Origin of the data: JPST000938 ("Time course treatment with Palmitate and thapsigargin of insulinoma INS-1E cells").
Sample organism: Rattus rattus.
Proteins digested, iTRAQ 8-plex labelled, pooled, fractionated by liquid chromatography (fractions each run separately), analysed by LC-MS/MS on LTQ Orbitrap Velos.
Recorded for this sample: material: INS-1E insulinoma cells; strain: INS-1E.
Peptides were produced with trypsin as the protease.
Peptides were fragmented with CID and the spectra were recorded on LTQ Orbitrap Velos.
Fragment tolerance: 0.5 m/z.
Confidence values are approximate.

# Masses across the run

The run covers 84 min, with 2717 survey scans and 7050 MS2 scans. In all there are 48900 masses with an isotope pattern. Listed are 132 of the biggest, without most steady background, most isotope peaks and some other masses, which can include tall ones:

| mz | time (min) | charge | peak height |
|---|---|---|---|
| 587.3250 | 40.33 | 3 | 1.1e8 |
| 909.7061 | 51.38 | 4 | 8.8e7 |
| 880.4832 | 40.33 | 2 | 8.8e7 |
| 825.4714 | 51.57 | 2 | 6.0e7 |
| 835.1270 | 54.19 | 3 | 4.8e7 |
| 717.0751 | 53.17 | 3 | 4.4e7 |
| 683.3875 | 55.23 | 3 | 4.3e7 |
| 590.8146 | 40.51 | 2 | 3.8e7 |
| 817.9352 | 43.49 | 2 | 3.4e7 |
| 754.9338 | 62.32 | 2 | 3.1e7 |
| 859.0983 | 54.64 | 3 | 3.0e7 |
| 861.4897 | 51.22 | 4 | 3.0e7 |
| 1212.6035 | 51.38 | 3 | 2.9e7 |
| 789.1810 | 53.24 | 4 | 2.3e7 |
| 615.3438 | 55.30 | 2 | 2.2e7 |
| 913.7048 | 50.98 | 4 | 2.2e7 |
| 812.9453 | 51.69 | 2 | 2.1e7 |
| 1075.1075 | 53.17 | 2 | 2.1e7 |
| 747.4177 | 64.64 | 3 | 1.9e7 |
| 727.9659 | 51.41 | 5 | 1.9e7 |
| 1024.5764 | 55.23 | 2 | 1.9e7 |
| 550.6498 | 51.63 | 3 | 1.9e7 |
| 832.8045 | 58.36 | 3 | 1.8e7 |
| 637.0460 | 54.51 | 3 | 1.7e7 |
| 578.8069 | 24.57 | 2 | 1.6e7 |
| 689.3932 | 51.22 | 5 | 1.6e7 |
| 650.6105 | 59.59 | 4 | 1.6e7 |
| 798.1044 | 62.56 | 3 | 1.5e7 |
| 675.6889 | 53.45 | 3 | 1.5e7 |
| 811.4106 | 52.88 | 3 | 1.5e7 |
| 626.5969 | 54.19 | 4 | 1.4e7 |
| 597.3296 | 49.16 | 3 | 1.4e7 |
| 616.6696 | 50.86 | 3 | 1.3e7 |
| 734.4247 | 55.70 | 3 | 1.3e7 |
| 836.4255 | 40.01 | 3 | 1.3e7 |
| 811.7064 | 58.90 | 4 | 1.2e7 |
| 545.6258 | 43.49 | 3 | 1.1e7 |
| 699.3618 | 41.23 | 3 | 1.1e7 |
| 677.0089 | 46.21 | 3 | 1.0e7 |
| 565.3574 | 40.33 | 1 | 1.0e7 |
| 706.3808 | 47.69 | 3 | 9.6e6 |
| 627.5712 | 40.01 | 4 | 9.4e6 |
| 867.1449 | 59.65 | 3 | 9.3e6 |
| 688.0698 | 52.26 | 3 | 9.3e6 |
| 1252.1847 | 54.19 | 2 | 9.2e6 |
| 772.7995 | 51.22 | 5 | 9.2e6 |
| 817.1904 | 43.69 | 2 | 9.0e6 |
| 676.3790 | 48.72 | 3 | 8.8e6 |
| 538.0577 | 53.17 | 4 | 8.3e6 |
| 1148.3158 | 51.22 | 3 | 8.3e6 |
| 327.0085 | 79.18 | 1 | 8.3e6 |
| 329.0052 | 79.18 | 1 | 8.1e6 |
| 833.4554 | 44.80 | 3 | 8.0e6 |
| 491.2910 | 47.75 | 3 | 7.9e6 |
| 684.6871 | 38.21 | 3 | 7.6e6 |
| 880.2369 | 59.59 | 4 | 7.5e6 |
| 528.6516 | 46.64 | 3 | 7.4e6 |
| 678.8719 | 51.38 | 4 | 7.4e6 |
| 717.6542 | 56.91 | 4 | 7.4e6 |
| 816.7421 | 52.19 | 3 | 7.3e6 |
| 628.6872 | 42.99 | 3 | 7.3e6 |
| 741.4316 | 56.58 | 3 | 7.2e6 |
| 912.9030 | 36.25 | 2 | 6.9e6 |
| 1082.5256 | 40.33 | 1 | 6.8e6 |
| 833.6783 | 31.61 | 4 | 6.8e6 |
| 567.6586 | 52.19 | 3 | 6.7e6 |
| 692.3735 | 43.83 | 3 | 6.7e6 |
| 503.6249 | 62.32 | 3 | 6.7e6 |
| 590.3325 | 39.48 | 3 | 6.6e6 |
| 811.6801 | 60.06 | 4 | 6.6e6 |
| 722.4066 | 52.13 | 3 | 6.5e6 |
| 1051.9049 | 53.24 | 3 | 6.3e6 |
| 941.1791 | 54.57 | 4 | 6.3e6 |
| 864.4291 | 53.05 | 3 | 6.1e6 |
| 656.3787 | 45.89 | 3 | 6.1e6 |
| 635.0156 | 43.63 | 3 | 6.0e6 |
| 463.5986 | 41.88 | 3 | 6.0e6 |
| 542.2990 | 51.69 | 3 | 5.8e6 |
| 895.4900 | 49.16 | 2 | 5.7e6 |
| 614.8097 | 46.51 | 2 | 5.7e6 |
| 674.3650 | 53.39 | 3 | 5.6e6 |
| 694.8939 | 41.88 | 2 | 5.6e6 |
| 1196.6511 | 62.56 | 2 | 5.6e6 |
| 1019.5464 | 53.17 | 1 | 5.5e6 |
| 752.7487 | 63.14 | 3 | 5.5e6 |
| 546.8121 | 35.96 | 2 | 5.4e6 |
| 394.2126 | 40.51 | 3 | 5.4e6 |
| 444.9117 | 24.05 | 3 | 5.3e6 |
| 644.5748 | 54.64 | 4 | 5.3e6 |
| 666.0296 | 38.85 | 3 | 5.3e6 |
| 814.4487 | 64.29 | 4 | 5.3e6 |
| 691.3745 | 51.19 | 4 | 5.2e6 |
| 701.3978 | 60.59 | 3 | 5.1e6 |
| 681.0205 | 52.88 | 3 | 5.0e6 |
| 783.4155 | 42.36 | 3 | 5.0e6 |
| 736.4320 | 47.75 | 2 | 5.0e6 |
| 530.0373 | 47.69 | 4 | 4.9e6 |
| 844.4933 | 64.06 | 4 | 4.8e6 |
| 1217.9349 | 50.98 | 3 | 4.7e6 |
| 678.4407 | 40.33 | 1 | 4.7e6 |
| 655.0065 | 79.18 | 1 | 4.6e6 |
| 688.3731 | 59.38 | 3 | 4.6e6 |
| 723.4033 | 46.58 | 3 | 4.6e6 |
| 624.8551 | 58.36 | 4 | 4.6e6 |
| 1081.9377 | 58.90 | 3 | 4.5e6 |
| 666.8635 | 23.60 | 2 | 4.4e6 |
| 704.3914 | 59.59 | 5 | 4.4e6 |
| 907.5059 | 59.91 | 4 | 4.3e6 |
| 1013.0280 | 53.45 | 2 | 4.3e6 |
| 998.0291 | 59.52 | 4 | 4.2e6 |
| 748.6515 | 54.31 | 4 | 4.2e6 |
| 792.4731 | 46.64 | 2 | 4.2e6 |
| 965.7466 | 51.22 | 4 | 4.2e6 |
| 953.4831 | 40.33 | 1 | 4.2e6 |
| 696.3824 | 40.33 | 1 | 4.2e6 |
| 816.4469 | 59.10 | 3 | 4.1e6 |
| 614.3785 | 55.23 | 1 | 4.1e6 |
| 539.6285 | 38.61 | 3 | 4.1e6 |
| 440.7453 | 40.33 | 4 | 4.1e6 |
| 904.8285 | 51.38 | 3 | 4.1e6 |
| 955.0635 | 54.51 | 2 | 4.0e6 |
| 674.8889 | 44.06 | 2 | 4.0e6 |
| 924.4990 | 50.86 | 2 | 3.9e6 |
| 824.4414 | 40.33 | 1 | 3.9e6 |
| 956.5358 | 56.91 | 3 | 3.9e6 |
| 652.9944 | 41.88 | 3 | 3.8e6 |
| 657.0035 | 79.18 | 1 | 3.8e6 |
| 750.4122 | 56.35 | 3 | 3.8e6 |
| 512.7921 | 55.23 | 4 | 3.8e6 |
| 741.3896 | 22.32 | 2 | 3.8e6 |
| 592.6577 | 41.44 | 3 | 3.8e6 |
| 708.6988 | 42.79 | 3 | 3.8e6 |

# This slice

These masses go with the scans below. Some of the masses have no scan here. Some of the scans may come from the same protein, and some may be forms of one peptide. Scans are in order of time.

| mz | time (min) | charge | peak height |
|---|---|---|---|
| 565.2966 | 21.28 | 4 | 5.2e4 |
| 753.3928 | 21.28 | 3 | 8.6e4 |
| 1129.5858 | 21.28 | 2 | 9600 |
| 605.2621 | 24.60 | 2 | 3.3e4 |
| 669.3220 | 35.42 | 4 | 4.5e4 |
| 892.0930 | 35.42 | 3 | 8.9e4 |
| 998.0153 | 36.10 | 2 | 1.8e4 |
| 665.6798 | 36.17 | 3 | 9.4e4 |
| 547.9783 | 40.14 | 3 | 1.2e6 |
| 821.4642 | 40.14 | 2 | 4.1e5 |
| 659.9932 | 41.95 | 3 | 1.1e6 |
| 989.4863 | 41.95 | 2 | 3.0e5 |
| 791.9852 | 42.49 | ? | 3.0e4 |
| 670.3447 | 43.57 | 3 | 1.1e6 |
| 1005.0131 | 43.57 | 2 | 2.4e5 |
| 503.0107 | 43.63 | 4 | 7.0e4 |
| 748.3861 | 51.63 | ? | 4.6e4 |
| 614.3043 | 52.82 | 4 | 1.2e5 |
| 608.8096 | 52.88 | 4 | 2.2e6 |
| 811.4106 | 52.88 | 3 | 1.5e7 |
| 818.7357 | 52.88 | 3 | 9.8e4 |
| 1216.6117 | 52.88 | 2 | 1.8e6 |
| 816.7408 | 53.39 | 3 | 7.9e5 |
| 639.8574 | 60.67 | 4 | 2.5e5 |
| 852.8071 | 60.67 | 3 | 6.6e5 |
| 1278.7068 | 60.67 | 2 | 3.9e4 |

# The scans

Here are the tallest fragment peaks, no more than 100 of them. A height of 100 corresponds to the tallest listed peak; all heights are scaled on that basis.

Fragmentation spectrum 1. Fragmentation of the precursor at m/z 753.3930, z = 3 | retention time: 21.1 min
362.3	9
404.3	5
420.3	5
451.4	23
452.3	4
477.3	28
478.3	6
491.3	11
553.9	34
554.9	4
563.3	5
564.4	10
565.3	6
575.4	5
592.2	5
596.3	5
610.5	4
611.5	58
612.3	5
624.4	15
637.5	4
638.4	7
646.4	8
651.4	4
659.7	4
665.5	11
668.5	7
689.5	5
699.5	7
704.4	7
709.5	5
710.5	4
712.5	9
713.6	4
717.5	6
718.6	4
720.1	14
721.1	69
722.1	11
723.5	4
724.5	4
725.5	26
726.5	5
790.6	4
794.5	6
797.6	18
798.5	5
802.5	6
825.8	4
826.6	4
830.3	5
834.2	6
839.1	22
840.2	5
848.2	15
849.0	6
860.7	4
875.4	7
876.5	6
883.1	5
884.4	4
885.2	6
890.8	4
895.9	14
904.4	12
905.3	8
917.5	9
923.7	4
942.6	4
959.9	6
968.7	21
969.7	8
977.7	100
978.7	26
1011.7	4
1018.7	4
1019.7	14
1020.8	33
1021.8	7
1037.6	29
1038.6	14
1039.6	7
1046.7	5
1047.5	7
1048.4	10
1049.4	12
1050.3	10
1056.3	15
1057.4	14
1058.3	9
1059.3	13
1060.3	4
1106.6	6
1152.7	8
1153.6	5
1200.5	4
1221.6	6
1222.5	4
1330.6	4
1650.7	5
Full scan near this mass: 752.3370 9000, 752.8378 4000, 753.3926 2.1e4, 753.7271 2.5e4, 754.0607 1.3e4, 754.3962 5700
Labelled peaks: b9++ (611.5), b8++ (553.9), y6 (1037.6), y1 (451.4), b13-H2O++ (839.1), b12++ (797.6), b13++ (848.2), b14-NH3++ or b14-H2O++ (895.9), y6 isotope (1038.6), b14++ (904.4), b2 (491.3), y3 (665.5), y2 (564.4), b1 (362.3), y7 (1152.7), b10++ (668.5), y4 (794.5), b8 (1106.6), b9 (1221.6), y7 isotope (1153.6), b3 (592.2), b9 isotope (1222.5), y5 (923.7), y1 isotope (452.3), y11++ (790.6)
Proposed peptide: [+304.2054]-GETSGRVDDNEETIK[+304.2054]
Estimated probability: 0.99
Source protein: Adenylate kinase isoenzyme 1 (Ak1, P39069, Rattus norvegicus)

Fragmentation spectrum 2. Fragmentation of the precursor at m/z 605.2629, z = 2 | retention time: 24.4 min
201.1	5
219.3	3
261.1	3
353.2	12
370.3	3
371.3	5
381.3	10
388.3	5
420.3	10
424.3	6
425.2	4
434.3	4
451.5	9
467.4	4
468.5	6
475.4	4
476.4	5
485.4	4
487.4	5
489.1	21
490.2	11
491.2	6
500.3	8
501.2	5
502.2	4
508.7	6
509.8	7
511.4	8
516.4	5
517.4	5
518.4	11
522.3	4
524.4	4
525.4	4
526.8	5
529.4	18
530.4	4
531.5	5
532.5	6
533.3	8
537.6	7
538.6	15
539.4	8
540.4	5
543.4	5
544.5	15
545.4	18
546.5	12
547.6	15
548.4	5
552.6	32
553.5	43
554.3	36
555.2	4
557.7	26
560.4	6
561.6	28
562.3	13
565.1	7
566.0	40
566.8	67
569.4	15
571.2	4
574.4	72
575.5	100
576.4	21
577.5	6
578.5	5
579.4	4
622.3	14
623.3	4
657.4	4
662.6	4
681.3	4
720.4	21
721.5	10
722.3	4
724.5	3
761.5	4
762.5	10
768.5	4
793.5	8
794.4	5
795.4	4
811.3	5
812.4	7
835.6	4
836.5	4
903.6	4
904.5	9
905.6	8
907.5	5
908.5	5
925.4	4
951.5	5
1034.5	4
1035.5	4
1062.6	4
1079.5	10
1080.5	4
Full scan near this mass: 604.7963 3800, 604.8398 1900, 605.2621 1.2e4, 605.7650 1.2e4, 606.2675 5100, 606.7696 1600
Labelled peaks: no assignments
Proposed peptide: none found

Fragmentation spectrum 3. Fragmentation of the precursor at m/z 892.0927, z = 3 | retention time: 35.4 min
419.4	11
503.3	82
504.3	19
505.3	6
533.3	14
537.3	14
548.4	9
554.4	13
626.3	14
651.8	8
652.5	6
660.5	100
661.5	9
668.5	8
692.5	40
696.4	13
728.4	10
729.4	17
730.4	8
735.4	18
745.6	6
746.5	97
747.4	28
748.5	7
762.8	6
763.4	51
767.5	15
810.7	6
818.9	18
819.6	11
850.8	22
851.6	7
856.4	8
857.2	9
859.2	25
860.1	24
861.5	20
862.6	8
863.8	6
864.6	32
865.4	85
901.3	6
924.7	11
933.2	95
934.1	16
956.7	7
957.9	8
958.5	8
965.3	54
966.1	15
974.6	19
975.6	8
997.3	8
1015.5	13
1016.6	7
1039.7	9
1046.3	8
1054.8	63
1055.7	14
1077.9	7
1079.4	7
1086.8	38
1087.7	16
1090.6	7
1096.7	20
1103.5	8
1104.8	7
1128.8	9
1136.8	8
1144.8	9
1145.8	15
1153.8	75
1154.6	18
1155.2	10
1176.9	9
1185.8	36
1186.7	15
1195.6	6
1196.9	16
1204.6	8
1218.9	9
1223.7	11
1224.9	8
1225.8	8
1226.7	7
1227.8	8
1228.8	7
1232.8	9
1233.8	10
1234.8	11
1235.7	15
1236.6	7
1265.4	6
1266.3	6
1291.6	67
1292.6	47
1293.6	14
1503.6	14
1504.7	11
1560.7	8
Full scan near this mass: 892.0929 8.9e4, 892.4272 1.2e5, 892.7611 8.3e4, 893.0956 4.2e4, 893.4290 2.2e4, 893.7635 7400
Labelled peaks: y17+++ (660.5), y6 (746.5), y4 (503.3), y11 (1291.6), b14++ (965.3), y11 isotope (1292.6), b9++ (692.5), b16++ (1086.8), y6 isotope (747.4), y7 (861.5), y4 isotope (504.3), y8 (974.6), y6-NH3 (729.4), b4 (767.5), y13 (1503.6), b2 (533.3), b6 (1015.5), b3 (696.4), b1 (419.4), y13 isotope (1504.7), y6-H2O (728.4), y19++ (1128.8), y8 isotope (975.6), y10 (1204.6), a3 (668.5), y7 isotope (862.6), y9 (1103.5), y6-NH3 isotope (730.4), b6 isotope (1016.6)
Proposed peptide: [+304.2054]-NNYATM[+15.9949]RPDSTEIDQDTINR
Estimated probability: 0.99
Source protein: Collagen alpha-2(VI) chain (Col6a2, A6JKC0, Rattus norvegicus)

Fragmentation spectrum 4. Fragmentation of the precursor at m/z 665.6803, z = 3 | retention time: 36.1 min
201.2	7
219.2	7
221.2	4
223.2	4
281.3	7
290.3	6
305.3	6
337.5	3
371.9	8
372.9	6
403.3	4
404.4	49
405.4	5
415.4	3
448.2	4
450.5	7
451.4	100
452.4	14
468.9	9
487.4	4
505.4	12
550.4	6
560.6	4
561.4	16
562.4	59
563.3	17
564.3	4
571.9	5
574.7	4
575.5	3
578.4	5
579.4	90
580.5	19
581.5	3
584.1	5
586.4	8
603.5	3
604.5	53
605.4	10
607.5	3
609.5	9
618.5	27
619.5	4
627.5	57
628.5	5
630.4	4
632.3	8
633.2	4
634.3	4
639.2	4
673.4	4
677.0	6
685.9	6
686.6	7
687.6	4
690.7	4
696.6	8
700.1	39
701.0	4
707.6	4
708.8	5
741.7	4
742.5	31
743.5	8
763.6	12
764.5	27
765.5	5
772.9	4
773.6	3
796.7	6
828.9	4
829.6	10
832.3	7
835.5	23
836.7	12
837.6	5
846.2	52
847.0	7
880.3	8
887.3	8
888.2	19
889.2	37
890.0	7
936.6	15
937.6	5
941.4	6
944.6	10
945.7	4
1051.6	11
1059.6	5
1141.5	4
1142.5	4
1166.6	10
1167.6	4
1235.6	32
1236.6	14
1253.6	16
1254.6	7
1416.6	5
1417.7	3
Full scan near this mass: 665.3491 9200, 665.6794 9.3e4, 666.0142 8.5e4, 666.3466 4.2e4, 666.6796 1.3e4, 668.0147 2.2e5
Labelled peaks: y1 (451.4), y2 (579.4), y2-NH3 (562.4), b9++ (627.5), b3 (604.5), b1 (404.4), b10-H2O++ (700.1), y3 (742.5), b4 (764.5), b9-H2O++ (618.5), b5 (835.5), y2 isotope (580.5), y2-NH3 isotope (563.3), y2-H2O (561.4), b9 (1253.6), b6 (936.6), y1 isotope (452.4), b2 (505.4), b5 isotope (836.7), b7 (1051.6), y5 (944.6), b8 (1166.6), y4 (829.6), b3 isotope (605.4), b6++ (468.9), y3++ (371.9), b3-H2O (586.4), y9++ (696.6), y3 isotope (743.5), b9 isotope (1254.6), y6 (1059.6), b4 isotope (765.5), b6 isotope (937.6), b1 isotope (405.4), b2-H2O (487.4), b11++ (772.9), y5 isotope (945.7), b8 isotope (1167.6)
Proposed peptide: [+304.2054]-VTVC[+57.0215]ATDDSYQK[+304.2054]
Estimated probability: 0.99
Source protein: Elongation factor for RNA polymerase II (Ell, D4A753, Rattus norvegicus)

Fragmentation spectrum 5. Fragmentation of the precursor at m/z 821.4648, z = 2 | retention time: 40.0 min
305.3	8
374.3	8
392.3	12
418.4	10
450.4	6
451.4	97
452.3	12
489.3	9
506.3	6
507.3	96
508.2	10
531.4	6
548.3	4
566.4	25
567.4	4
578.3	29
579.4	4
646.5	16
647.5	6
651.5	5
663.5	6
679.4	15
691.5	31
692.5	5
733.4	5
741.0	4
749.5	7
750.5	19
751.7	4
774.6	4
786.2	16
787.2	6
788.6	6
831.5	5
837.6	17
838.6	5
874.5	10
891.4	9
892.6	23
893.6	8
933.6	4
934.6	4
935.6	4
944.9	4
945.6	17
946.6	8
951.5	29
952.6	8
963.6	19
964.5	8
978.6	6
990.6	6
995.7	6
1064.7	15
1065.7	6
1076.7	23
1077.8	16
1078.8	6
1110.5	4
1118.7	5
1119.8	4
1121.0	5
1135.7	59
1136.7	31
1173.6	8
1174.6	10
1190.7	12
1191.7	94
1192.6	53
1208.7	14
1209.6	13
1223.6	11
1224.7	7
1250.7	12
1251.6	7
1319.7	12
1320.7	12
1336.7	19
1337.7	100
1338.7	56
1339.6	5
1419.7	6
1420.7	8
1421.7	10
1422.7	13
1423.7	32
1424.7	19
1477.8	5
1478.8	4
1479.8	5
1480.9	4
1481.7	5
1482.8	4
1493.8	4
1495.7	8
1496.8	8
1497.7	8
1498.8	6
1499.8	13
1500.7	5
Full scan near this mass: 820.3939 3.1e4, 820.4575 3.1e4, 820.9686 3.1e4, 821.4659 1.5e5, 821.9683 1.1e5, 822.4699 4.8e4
Labelled peaks: y1 (451.4), b2 (507.3), b9 (1191.7), y8 (1135.7), b9 isotope (1192.6), y8 isotope (1136.7), b4 (691.5), b3 (578.3), y6 (951.5), y2 (566.4), b8 (1076.7), b6 (892.6), b7 (963.6), y4 (750.5), b7-H2O (945.6), y5 (837.6), b8 isotope (1077.8), y3 (679.4), y7 (1064.7), y9 (1250.7), y1 isotope (452.3), b1 (392.3), b2 isotope (508.2), b9-NH3 (1174.6), b6-H2O (874.5), b2-H2O (489.3), b9-H2O (1173.6), y6 isotope (952.6), b7 isotope (964.5), b6 isotope (893.6), y9 isotope (1251.6), y7 isotope (1065.7), a4 (663.5), y4-NH3 (733.4), b4 isotope (692.5), y5 isotope (838.6), y8-NH3 (1118.7), y8-NH3 isotope (1119.8), y2 isotope (567.4), y4 isotope (751.7), y6-NH3 (934.6), y2-H2O (548.3), y6-H2O (933.6), b3 isotope (579.4)
Proposed peptide: [+304.2054]-SDALNSAIDK[+304.2054]
Estimated probability: 0.99
Source protein: Catenin alpha-1 (Ctnna1, Q5U302, Rattus norvegicus)

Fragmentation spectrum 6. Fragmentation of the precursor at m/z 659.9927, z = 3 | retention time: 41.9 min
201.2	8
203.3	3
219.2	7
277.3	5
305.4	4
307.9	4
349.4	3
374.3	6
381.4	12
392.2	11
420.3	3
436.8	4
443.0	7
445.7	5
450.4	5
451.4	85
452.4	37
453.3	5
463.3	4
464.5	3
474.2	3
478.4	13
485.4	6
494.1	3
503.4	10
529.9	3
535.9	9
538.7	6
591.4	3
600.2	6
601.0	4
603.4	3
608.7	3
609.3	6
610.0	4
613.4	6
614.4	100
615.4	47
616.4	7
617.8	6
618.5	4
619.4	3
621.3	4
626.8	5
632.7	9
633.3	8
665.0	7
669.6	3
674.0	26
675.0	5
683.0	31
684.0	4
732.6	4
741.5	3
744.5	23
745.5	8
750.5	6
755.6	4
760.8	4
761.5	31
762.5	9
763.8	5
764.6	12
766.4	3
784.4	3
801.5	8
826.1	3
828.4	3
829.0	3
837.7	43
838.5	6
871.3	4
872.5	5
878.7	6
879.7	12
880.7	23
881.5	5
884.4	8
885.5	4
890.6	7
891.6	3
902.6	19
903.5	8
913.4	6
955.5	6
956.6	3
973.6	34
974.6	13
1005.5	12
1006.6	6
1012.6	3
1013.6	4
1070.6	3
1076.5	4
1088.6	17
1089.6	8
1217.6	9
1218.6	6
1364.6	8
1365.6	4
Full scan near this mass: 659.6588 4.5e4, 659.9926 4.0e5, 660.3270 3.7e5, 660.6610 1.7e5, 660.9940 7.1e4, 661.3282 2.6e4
Labelled peaks: y2 (614.4), y1 (451.4), b6 (973.6), y3 (761.5), b9++ (683.0), b9-H2O++ or y9-NH3++ (674.0), b3 (744.5), b5 (902.6), b7 (1088.6), b6 isotope (974.6), b6-H2O++ (478.4), y5 (1005.5), b10++ (764.6), y3++ (381.4), y5++ (503.4), b7-H2O++ (535.9), y3 isotope (762.5), b8 (1217.6), b5 isotope (903.5), b5-H2O (884.4), b4 (801.5), b3 isotope (745.5), b7 isotope (1089.6), b9 (1364.6), y4 (890.6), b8 isotope (1218.6), b6-H2O (955.5), y5 isotope (1006.6), y4-H2O (872.5), b9 isotope (1365.6), b5-H2O isotope (885.5), y6 (1076.5), y4 isotope (891.6), b7-H2O (1070.6), b6-H2O isotope (956.6)
Proposed peptide: [+304.2054]-FYEGTADEM[+15.9949]YK[+304.2054]
Estimated probability: 0.99
Source protein: Hydroxyacylglutathione hydrolase, mitochondrial (Hagh, O35952, Rattus norvegicus)

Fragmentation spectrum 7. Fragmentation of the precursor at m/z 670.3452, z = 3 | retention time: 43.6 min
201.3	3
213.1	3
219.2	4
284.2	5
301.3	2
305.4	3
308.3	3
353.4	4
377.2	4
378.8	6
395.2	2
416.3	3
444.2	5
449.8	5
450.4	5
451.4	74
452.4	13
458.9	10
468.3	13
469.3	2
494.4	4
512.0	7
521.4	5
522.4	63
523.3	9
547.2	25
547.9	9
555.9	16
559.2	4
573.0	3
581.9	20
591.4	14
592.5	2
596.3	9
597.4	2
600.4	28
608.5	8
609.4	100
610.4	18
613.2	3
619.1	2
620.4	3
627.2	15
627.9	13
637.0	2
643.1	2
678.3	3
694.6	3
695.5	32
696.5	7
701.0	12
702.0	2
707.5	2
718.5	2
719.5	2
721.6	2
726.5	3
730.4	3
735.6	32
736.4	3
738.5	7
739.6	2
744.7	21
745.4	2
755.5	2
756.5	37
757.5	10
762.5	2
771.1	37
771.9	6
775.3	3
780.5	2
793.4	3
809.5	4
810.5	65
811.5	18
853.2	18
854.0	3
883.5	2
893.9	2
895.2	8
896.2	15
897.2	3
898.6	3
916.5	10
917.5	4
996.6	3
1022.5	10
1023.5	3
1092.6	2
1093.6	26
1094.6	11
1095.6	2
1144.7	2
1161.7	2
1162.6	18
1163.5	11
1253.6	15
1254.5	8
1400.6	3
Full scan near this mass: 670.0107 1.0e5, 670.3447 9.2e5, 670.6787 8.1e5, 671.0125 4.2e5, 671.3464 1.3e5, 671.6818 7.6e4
Labelled peaks: y3 (609.4), y1 (451.4), b4 (810.5), y2 (522.4), b11-H2O++ or y11++ (771.1), y4 (756.5), b10-H2O++ (735.6), b3 (695.5), y8++ (600.4), b7 (1093.6), b7++ (547.2), b10++ (744.7), b4 isotope (811.5), y3 isotope (610.4), b8 (1253.6), b8++ (627.2), y3-H2O or y8-H2O++ (591.4), b1 (468.3), y1 isotope (452.4), b9++ (701.0), b7 isotope (1094.6), y4 isotope (757.5), b6 (1022.5), y5 (916.5), y5++ (458.9), y2 isotope (523.3), b2 (596.3), b8 isotope (1254.5), y4-H2O (738.5), b6++ (512.0), b3 isotope (696.5), y4++ (378.8), y6++ (494.4), y5 isotope (917.5), y3++ (305.4), b6 isotope (1023.5), b9 (1400.6), y10++ (707.5), b2 isotope (597.4), y4-H2O isotope (739.6), b1 isotope (469.3)
Proposed peptide: [+304.2054]-YQVDPDAC[+57.0215]FSAK[+304.2054]
Estimated probability: 0.99
Source protein: Non-selective voltage-gated ion channel VDAC1 (Vdac1, Q9Z2L0, Rattus norvegicus)

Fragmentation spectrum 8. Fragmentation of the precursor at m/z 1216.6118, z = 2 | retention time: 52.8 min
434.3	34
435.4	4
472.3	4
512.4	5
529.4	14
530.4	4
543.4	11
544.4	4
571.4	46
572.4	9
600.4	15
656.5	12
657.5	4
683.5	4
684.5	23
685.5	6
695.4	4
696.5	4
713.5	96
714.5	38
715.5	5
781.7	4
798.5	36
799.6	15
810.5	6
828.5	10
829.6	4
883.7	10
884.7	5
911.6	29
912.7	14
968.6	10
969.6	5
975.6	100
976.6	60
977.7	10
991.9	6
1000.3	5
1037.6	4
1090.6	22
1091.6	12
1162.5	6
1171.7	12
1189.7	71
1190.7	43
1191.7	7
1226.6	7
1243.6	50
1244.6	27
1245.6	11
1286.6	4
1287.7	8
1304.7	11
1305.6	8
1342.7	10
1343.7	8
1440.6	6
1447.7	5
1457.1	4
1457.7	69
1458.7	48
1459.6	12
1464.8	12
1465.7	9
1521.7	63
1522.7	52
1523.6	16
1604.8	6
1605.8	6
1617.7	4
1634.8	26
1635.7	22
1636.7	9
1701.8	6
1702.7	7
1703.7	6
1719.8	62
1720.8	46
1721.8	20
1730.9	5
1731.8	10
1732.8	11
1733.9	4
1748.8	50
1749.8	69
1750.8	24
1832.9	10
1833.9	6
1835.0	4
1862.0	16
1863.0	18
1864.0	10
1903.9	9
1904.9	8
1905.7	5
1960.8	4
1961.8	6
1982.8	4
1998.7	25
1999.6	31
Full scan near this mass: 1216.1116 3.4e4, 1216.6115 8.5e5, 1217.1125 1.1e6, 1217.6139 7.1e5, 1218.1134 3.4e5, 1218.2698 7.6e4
Labelled peaks: y9 (975.6), y7 (713.5), y11 (1189.7), b10 (1457.7), y14 (1521.7), b12 (1719.8), y9 isotope (976.6), y14 isotope (1522.7), b8 (1243.6), y16 (1748.8), b10 isotope (1458.7), b2 (571.4), b12 isotope (1720.8), y11 isotope (1190.7), y7 isotope (714.5), b4 (798.5), b1 (434.3), b5 (911.6), b8 isotope (1244.6), y15 (1634.8), b3 (684.5), y10 (1090.6), y15 isotope (1635.7), y17 isotope (1863.0), y17 (1862.0), b4 isotope (799.6), y6 (600.4), b5 isotope (912.7), y5 (529.4), y10 isotope (1091.6), y13 (1464.8), a3 (656.5), y11-H2O (1171.7), y16-NH3 isotope (1732.8), y12 (1304.7), a2 (543.4), b13 (1832.9), b6 (968.6), b9 (1342.7), a5 (883.7), y8 (828.5), y16-NH3 (1731.8), y13 isotope (1465.7), b2 isotope (572.4), b14 (1903.9), b9 isotope (1343.7), y12-NH3 (1287.7), b14 isotope (1904.9), y12 isotope (1305.6), b8-NH3 (1226.6), b11 isotope (1605.8), y8-H2O (810.5), b10-NH3 (1440.6), b13 isotope (1833.9), b12-H2O (1701.8), b11 (1604.8), b3 isotope (685.5), b6 isotope (969.6), y16-H2O (1730.9), y13-NH3 (1447.7), y5-NH3 (512.4), y12-H2O (1286.6), y8 isotope (829.6), y7-NH3 (696.5), y7-H2O (695.4), b1 isotope (435.4), y5 isotope (530.4), y4 (472.3)
Proposed peptide: [+304.2054]-EHINLGC[+57.0215]DVDFDIAGPSIR
Estimated probability: 0.99
Source protein: Non-selective voltage-gated ion channel VDAC1 (Vdac1, Q9Z2L0, Rattus norvegicus)

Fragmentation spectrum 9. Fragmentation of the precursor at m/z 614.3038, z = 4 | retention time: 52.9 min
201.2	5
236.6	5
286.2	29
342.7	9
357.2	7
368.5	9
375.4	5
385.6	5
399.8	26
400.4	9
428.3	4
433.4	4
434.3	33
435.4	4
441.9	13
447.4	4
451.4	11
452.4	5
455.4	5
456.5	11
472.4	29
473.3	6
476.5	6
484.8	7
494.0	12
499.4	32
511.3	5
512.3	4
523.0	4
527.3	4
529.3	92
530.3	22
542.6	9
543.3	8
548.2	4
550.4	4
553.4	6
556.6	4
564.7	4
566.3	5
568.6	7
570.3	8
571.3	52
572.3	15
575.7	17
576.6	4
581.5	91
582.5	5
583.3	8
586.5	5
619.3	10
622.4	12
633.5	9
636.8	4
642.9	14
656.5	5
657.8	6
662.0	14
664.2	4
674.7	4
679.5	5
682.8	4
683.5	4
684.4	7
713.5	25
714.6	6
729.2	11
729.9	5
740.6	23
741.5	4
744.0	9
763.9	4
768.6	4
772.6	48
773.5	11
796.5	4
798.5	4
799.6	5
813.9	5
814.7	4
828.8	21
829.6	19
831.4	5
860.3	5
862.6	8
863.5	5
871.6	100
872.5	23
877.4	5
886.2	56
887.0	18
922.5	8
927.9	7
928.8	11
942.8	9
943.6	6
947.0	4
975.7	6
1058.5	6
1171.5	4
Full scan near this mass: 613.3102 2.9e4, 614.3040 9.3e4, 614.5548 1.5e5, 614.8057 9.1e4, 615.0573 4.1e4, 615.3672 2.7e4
Against scan 8, this peptide measures about 21.98 Da heavier. Shared peaks include scan 8's b1, b2, b3, b4, y4, y5 and y7.
Labelled peaks: b12++ (871.6), y5 (529.3), y16++ (886.2), b2 (571.3), y14++ (772.6), b1 (434.3), b2++ (286.2), y4 (472.4), b4++ (399.8), y7 (713.5), b10++ (740.6), y5 isotope (530.3), y15++ (828.8), b2 isotope (572.3), b5++ (456.5), b3++ (342.7), b8++ (633.5), y17++ (942.8), y13++ (744.0), y6-NH3 (583.3), a2 (543.3), b3 (684.4), y4 isotope (473.3), b2-H2O (553.4), y7 isotope (714.6), y3 (375.4), y5-H2O (511.3), b11++ (813.9), a3 (656.5), b4 (798.5), b1 isotope (435.4)
Proposed peptide: [+304.2054]-EHINLGC[+57.0215]DVDFDIAGPSIR, carrying a sodium ion in place of a proton (+21.982 Da) at an undetermined site
Estimated probability: 0.90
Source protein: Non-selective voltage-gated ion channel VDAC1 (Vdac1, Q9Z2L0, Rattus norvegicus)

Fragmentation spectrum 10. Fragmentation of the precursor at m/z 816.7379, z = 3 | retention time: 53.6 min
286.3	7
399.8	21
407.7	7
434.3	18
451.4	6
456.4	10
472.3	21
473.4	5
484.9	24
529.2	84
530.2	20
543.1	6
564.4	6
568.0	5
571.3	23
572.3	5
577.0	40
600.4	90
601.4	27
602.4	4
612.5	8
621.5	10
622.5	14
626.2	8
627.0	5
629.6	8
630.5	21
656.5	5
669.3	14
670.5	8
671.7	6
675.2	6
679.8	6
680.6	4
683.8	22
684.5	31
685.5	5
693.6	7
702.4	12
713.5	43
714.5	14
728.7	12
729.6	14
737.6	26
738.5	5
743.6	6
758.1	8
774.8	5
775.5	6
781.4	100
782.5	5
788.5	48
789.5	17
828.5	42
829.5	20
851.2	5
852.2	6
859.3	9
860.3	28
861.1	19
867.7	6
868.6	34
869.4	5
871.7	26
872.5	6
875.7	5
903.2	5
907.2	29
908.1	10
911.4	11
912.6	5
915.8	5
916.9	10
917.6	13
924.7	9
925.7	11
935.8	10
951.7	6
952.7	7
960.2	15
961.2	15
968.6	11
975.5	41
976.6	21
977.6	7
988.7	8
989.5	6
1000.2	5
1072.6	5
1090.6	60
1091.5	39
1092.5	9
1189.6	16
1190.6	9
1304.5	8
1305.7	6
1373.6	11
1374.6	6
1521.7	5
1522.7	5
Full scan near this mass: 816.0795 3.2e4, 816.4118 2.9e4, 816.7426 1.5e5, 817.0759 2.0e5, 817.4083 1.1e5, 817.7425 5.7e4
Labelled peaks: no assignments
Proposed peptide: unidentified

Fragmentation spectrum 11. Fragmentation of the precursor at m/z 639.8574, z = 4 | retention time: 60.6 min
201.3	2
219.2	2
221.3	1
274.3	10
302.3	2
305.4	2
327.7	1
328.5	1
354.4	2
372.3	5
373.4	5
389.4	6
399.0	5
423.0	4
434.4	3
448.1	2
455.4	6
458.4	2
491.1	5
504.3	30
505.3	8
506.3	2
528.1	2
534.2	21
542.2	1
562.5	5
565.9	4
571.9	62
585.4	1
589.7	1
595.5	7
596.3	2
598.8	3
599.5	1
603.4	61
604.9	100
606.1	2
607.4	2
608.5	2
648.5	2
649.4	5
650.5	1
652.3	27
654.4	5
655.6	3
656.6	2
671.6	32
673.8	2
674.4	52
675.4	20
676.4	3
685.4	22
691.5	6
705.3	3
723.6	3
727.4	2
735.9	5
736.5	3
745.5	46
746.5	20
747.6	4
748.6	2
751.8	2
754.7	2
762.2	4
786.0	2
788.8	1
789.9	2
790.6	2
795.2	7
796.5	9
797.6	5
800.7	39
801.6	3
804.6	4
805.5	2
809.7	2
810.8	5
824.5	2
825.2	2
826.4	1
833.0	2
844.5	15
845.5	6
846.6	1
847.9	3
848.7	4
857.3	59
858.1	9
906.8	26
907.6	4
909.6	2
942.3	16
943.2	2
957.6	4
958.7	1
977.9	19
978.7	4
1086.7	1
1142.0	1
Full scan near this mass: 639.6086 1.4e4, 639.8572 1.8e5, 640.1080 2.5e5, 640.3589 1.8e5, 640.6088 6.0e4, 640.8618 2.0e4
Labelled peaks: y5 (603.4), b9++ (857.3), y6 (674.4), y7 (745.5), b8++ (800.7), b6++ (671.6), y4 (504.3), b10++ (906.8), y7 isotope (746.5), y6 isotope (675.4), b12++ (977.9), b11++ (942.3), y8 (844.5), y2 (274.3), b4 (796.5), y4 isotope (505.3), y8 isotope (845.5), y3 (389.4), b3 (649.4), b4 isotope (797.6), y3-NH3 (372.3), y8++ (423.0), y9 (957.6), b1 (434.4), y12++ (824.5), b5 (909.6), y7-H2O (727.4), b3 isotope (650.5), y10 (1086.7), y9 isotope (958.7)
Proposed peptide: [+304.2054]-ESQFLK[+304.2054]EELVAAVDDVR
Estimated probability: 0.99
Source protein: Catenin alpha-1 (Ctnna1, Q5U302, Rattus norvegicus)

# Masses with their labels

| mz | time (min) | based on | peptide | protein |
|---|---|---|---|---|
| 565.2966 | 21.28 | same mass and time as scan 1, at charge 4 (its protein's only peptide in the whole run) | [+304.2054]-GETSGRVDDNEETIK[+304.2054] | Ak1 (rests on one peptide) |
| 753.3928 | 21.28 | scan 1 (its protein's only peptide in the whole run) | [+304.2054]-GETSGRVDDNEETIK[+304.2054] | Ak1 (rests on one peptide) |
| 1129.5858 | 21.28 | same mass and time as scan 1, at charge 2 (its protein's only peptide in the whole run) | [+304.2054]-GETSGRVDDNEETIK[+304.2054] | Ak1 (rests on one peptide) |
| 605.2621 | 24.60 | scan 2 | not assigned | - |
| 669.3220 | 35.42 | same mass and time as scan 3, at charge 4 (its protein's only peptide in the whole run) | [+304.2054]-NNYATM[+15.9949]RPDSTEIDQDTINR | Col6a2 (rests on one peptide) |
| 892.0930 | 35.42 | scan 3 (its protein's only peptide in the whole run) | [+304.2054]-NNYATM[+15.9949]RPDSTEIDQDTINR | Col6a2 (rests on one peptide) |
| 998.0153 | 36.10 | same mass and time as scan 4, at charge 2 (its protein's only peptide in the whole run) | [+304.2054]-VTVC[+57.0215]ATDDSYQK[+304.2054] | Ell (rests on one peptide) |
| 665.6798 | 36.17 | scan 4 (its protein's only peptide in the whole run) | [+304.2054]-VTVC[+57.0215]ATDDSYQK[+304.2054] | Ell (rests on one peptide) |
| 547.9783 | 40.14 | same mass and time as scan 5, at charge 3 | [+304.2054]-SDALNSAIDK[+304.2054] | Ctnna1 |
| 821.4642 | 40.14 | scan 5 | [+304.2054]-SDALNSAIDK[+304.2054] | Ctnna1 |
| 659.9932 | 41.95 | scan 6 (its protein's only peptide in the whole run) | [+304.2054]-FYEGTADEM[+15.9949]YK[+304.2054] | Hagh (rests on one peptide) |
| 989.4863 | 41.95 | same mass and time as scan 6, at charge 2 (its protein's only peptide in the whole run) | [+304.2054]-FYEGTADEM[+15.9949]YK[+304.2054] | Hagh (rests on one peptide) |
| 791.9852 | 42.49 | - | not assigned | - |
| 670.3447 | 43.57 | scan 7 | [+304.2054]-YQVDPDAC[+57.0215]FSAK[+304.2054] | Vdac1 |
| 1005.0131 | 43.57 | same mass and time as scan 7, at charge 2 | [+304.2054]-YQVDPDAC[+57.0215]FSAK[+304.2054] | Vdac1 |
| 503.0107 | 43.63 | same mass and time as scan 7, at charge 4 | [+304.2054]-YQVDPDAC[+57.0215]FSAK[+304.2054] | Vdac1 |
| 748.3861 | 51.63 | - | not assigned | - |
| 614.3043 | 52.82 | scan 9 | [+304.2054]-EHINLGC[+57.0215]DVDFDIAGPSIR plus a sodium ion in place of a proton (+21.982 Da), site not determined | Vdac1 |
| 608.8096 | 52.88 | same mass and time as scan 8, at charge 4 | [+304.2054]-EHINLGC[+57.0215]DVDFDIAGPSIR | Vdac1 |
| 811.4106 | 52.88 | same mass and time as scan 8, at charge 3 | [+304.2054]-EHINLGC[+57.0215]DVDFDIAGPSIR | Vdac1 |
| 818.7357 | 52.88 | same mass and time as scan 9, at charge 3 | [+304.2054]-EHINLGC[+57.0215]DVDFDIAGPSIR and a sodium ion in place of a proton (+21.982 Da), position not fixed by the fragments | Vdac1 |
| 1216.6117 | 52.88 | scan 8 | [+304.2054]-EHINLGC[+57.0215]DVDFDIAGPSIR | Vdac1 |
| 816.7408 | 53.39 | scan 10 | not assigned | - |
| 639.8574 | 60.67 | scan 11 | [+304.2054]-ESQFLK[+304.2054]EELVAAVDDVR | Ctnna1 |
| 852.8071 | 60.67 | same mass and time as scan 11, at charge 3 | [+304.2054]-ESQFLK[+304.2054]EELVAAVDDVR | Ctnna1 |
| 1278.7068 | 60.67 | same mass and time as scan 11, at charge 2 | [+304.2054]-ESQFLK[+304.2054]EELVAAVDDVR | Ctnna1 |

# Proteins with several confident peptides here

- Scans 5 and 11: 2 peptides of Catenin alpha-1 (Ctnna1, Q5U302, Rattus norvegicus). These scans cover residues 96-112 and 377-386 of its 922 residues.
- Scans 7, 8 and 9: 2 peptides of Non-selective voltage-gated ion channel VDAC1 (Vdac1, Q9Z2L0, Rattus norvegicus). These scans cover residues 121-139 and 225-236 of its 283 residues.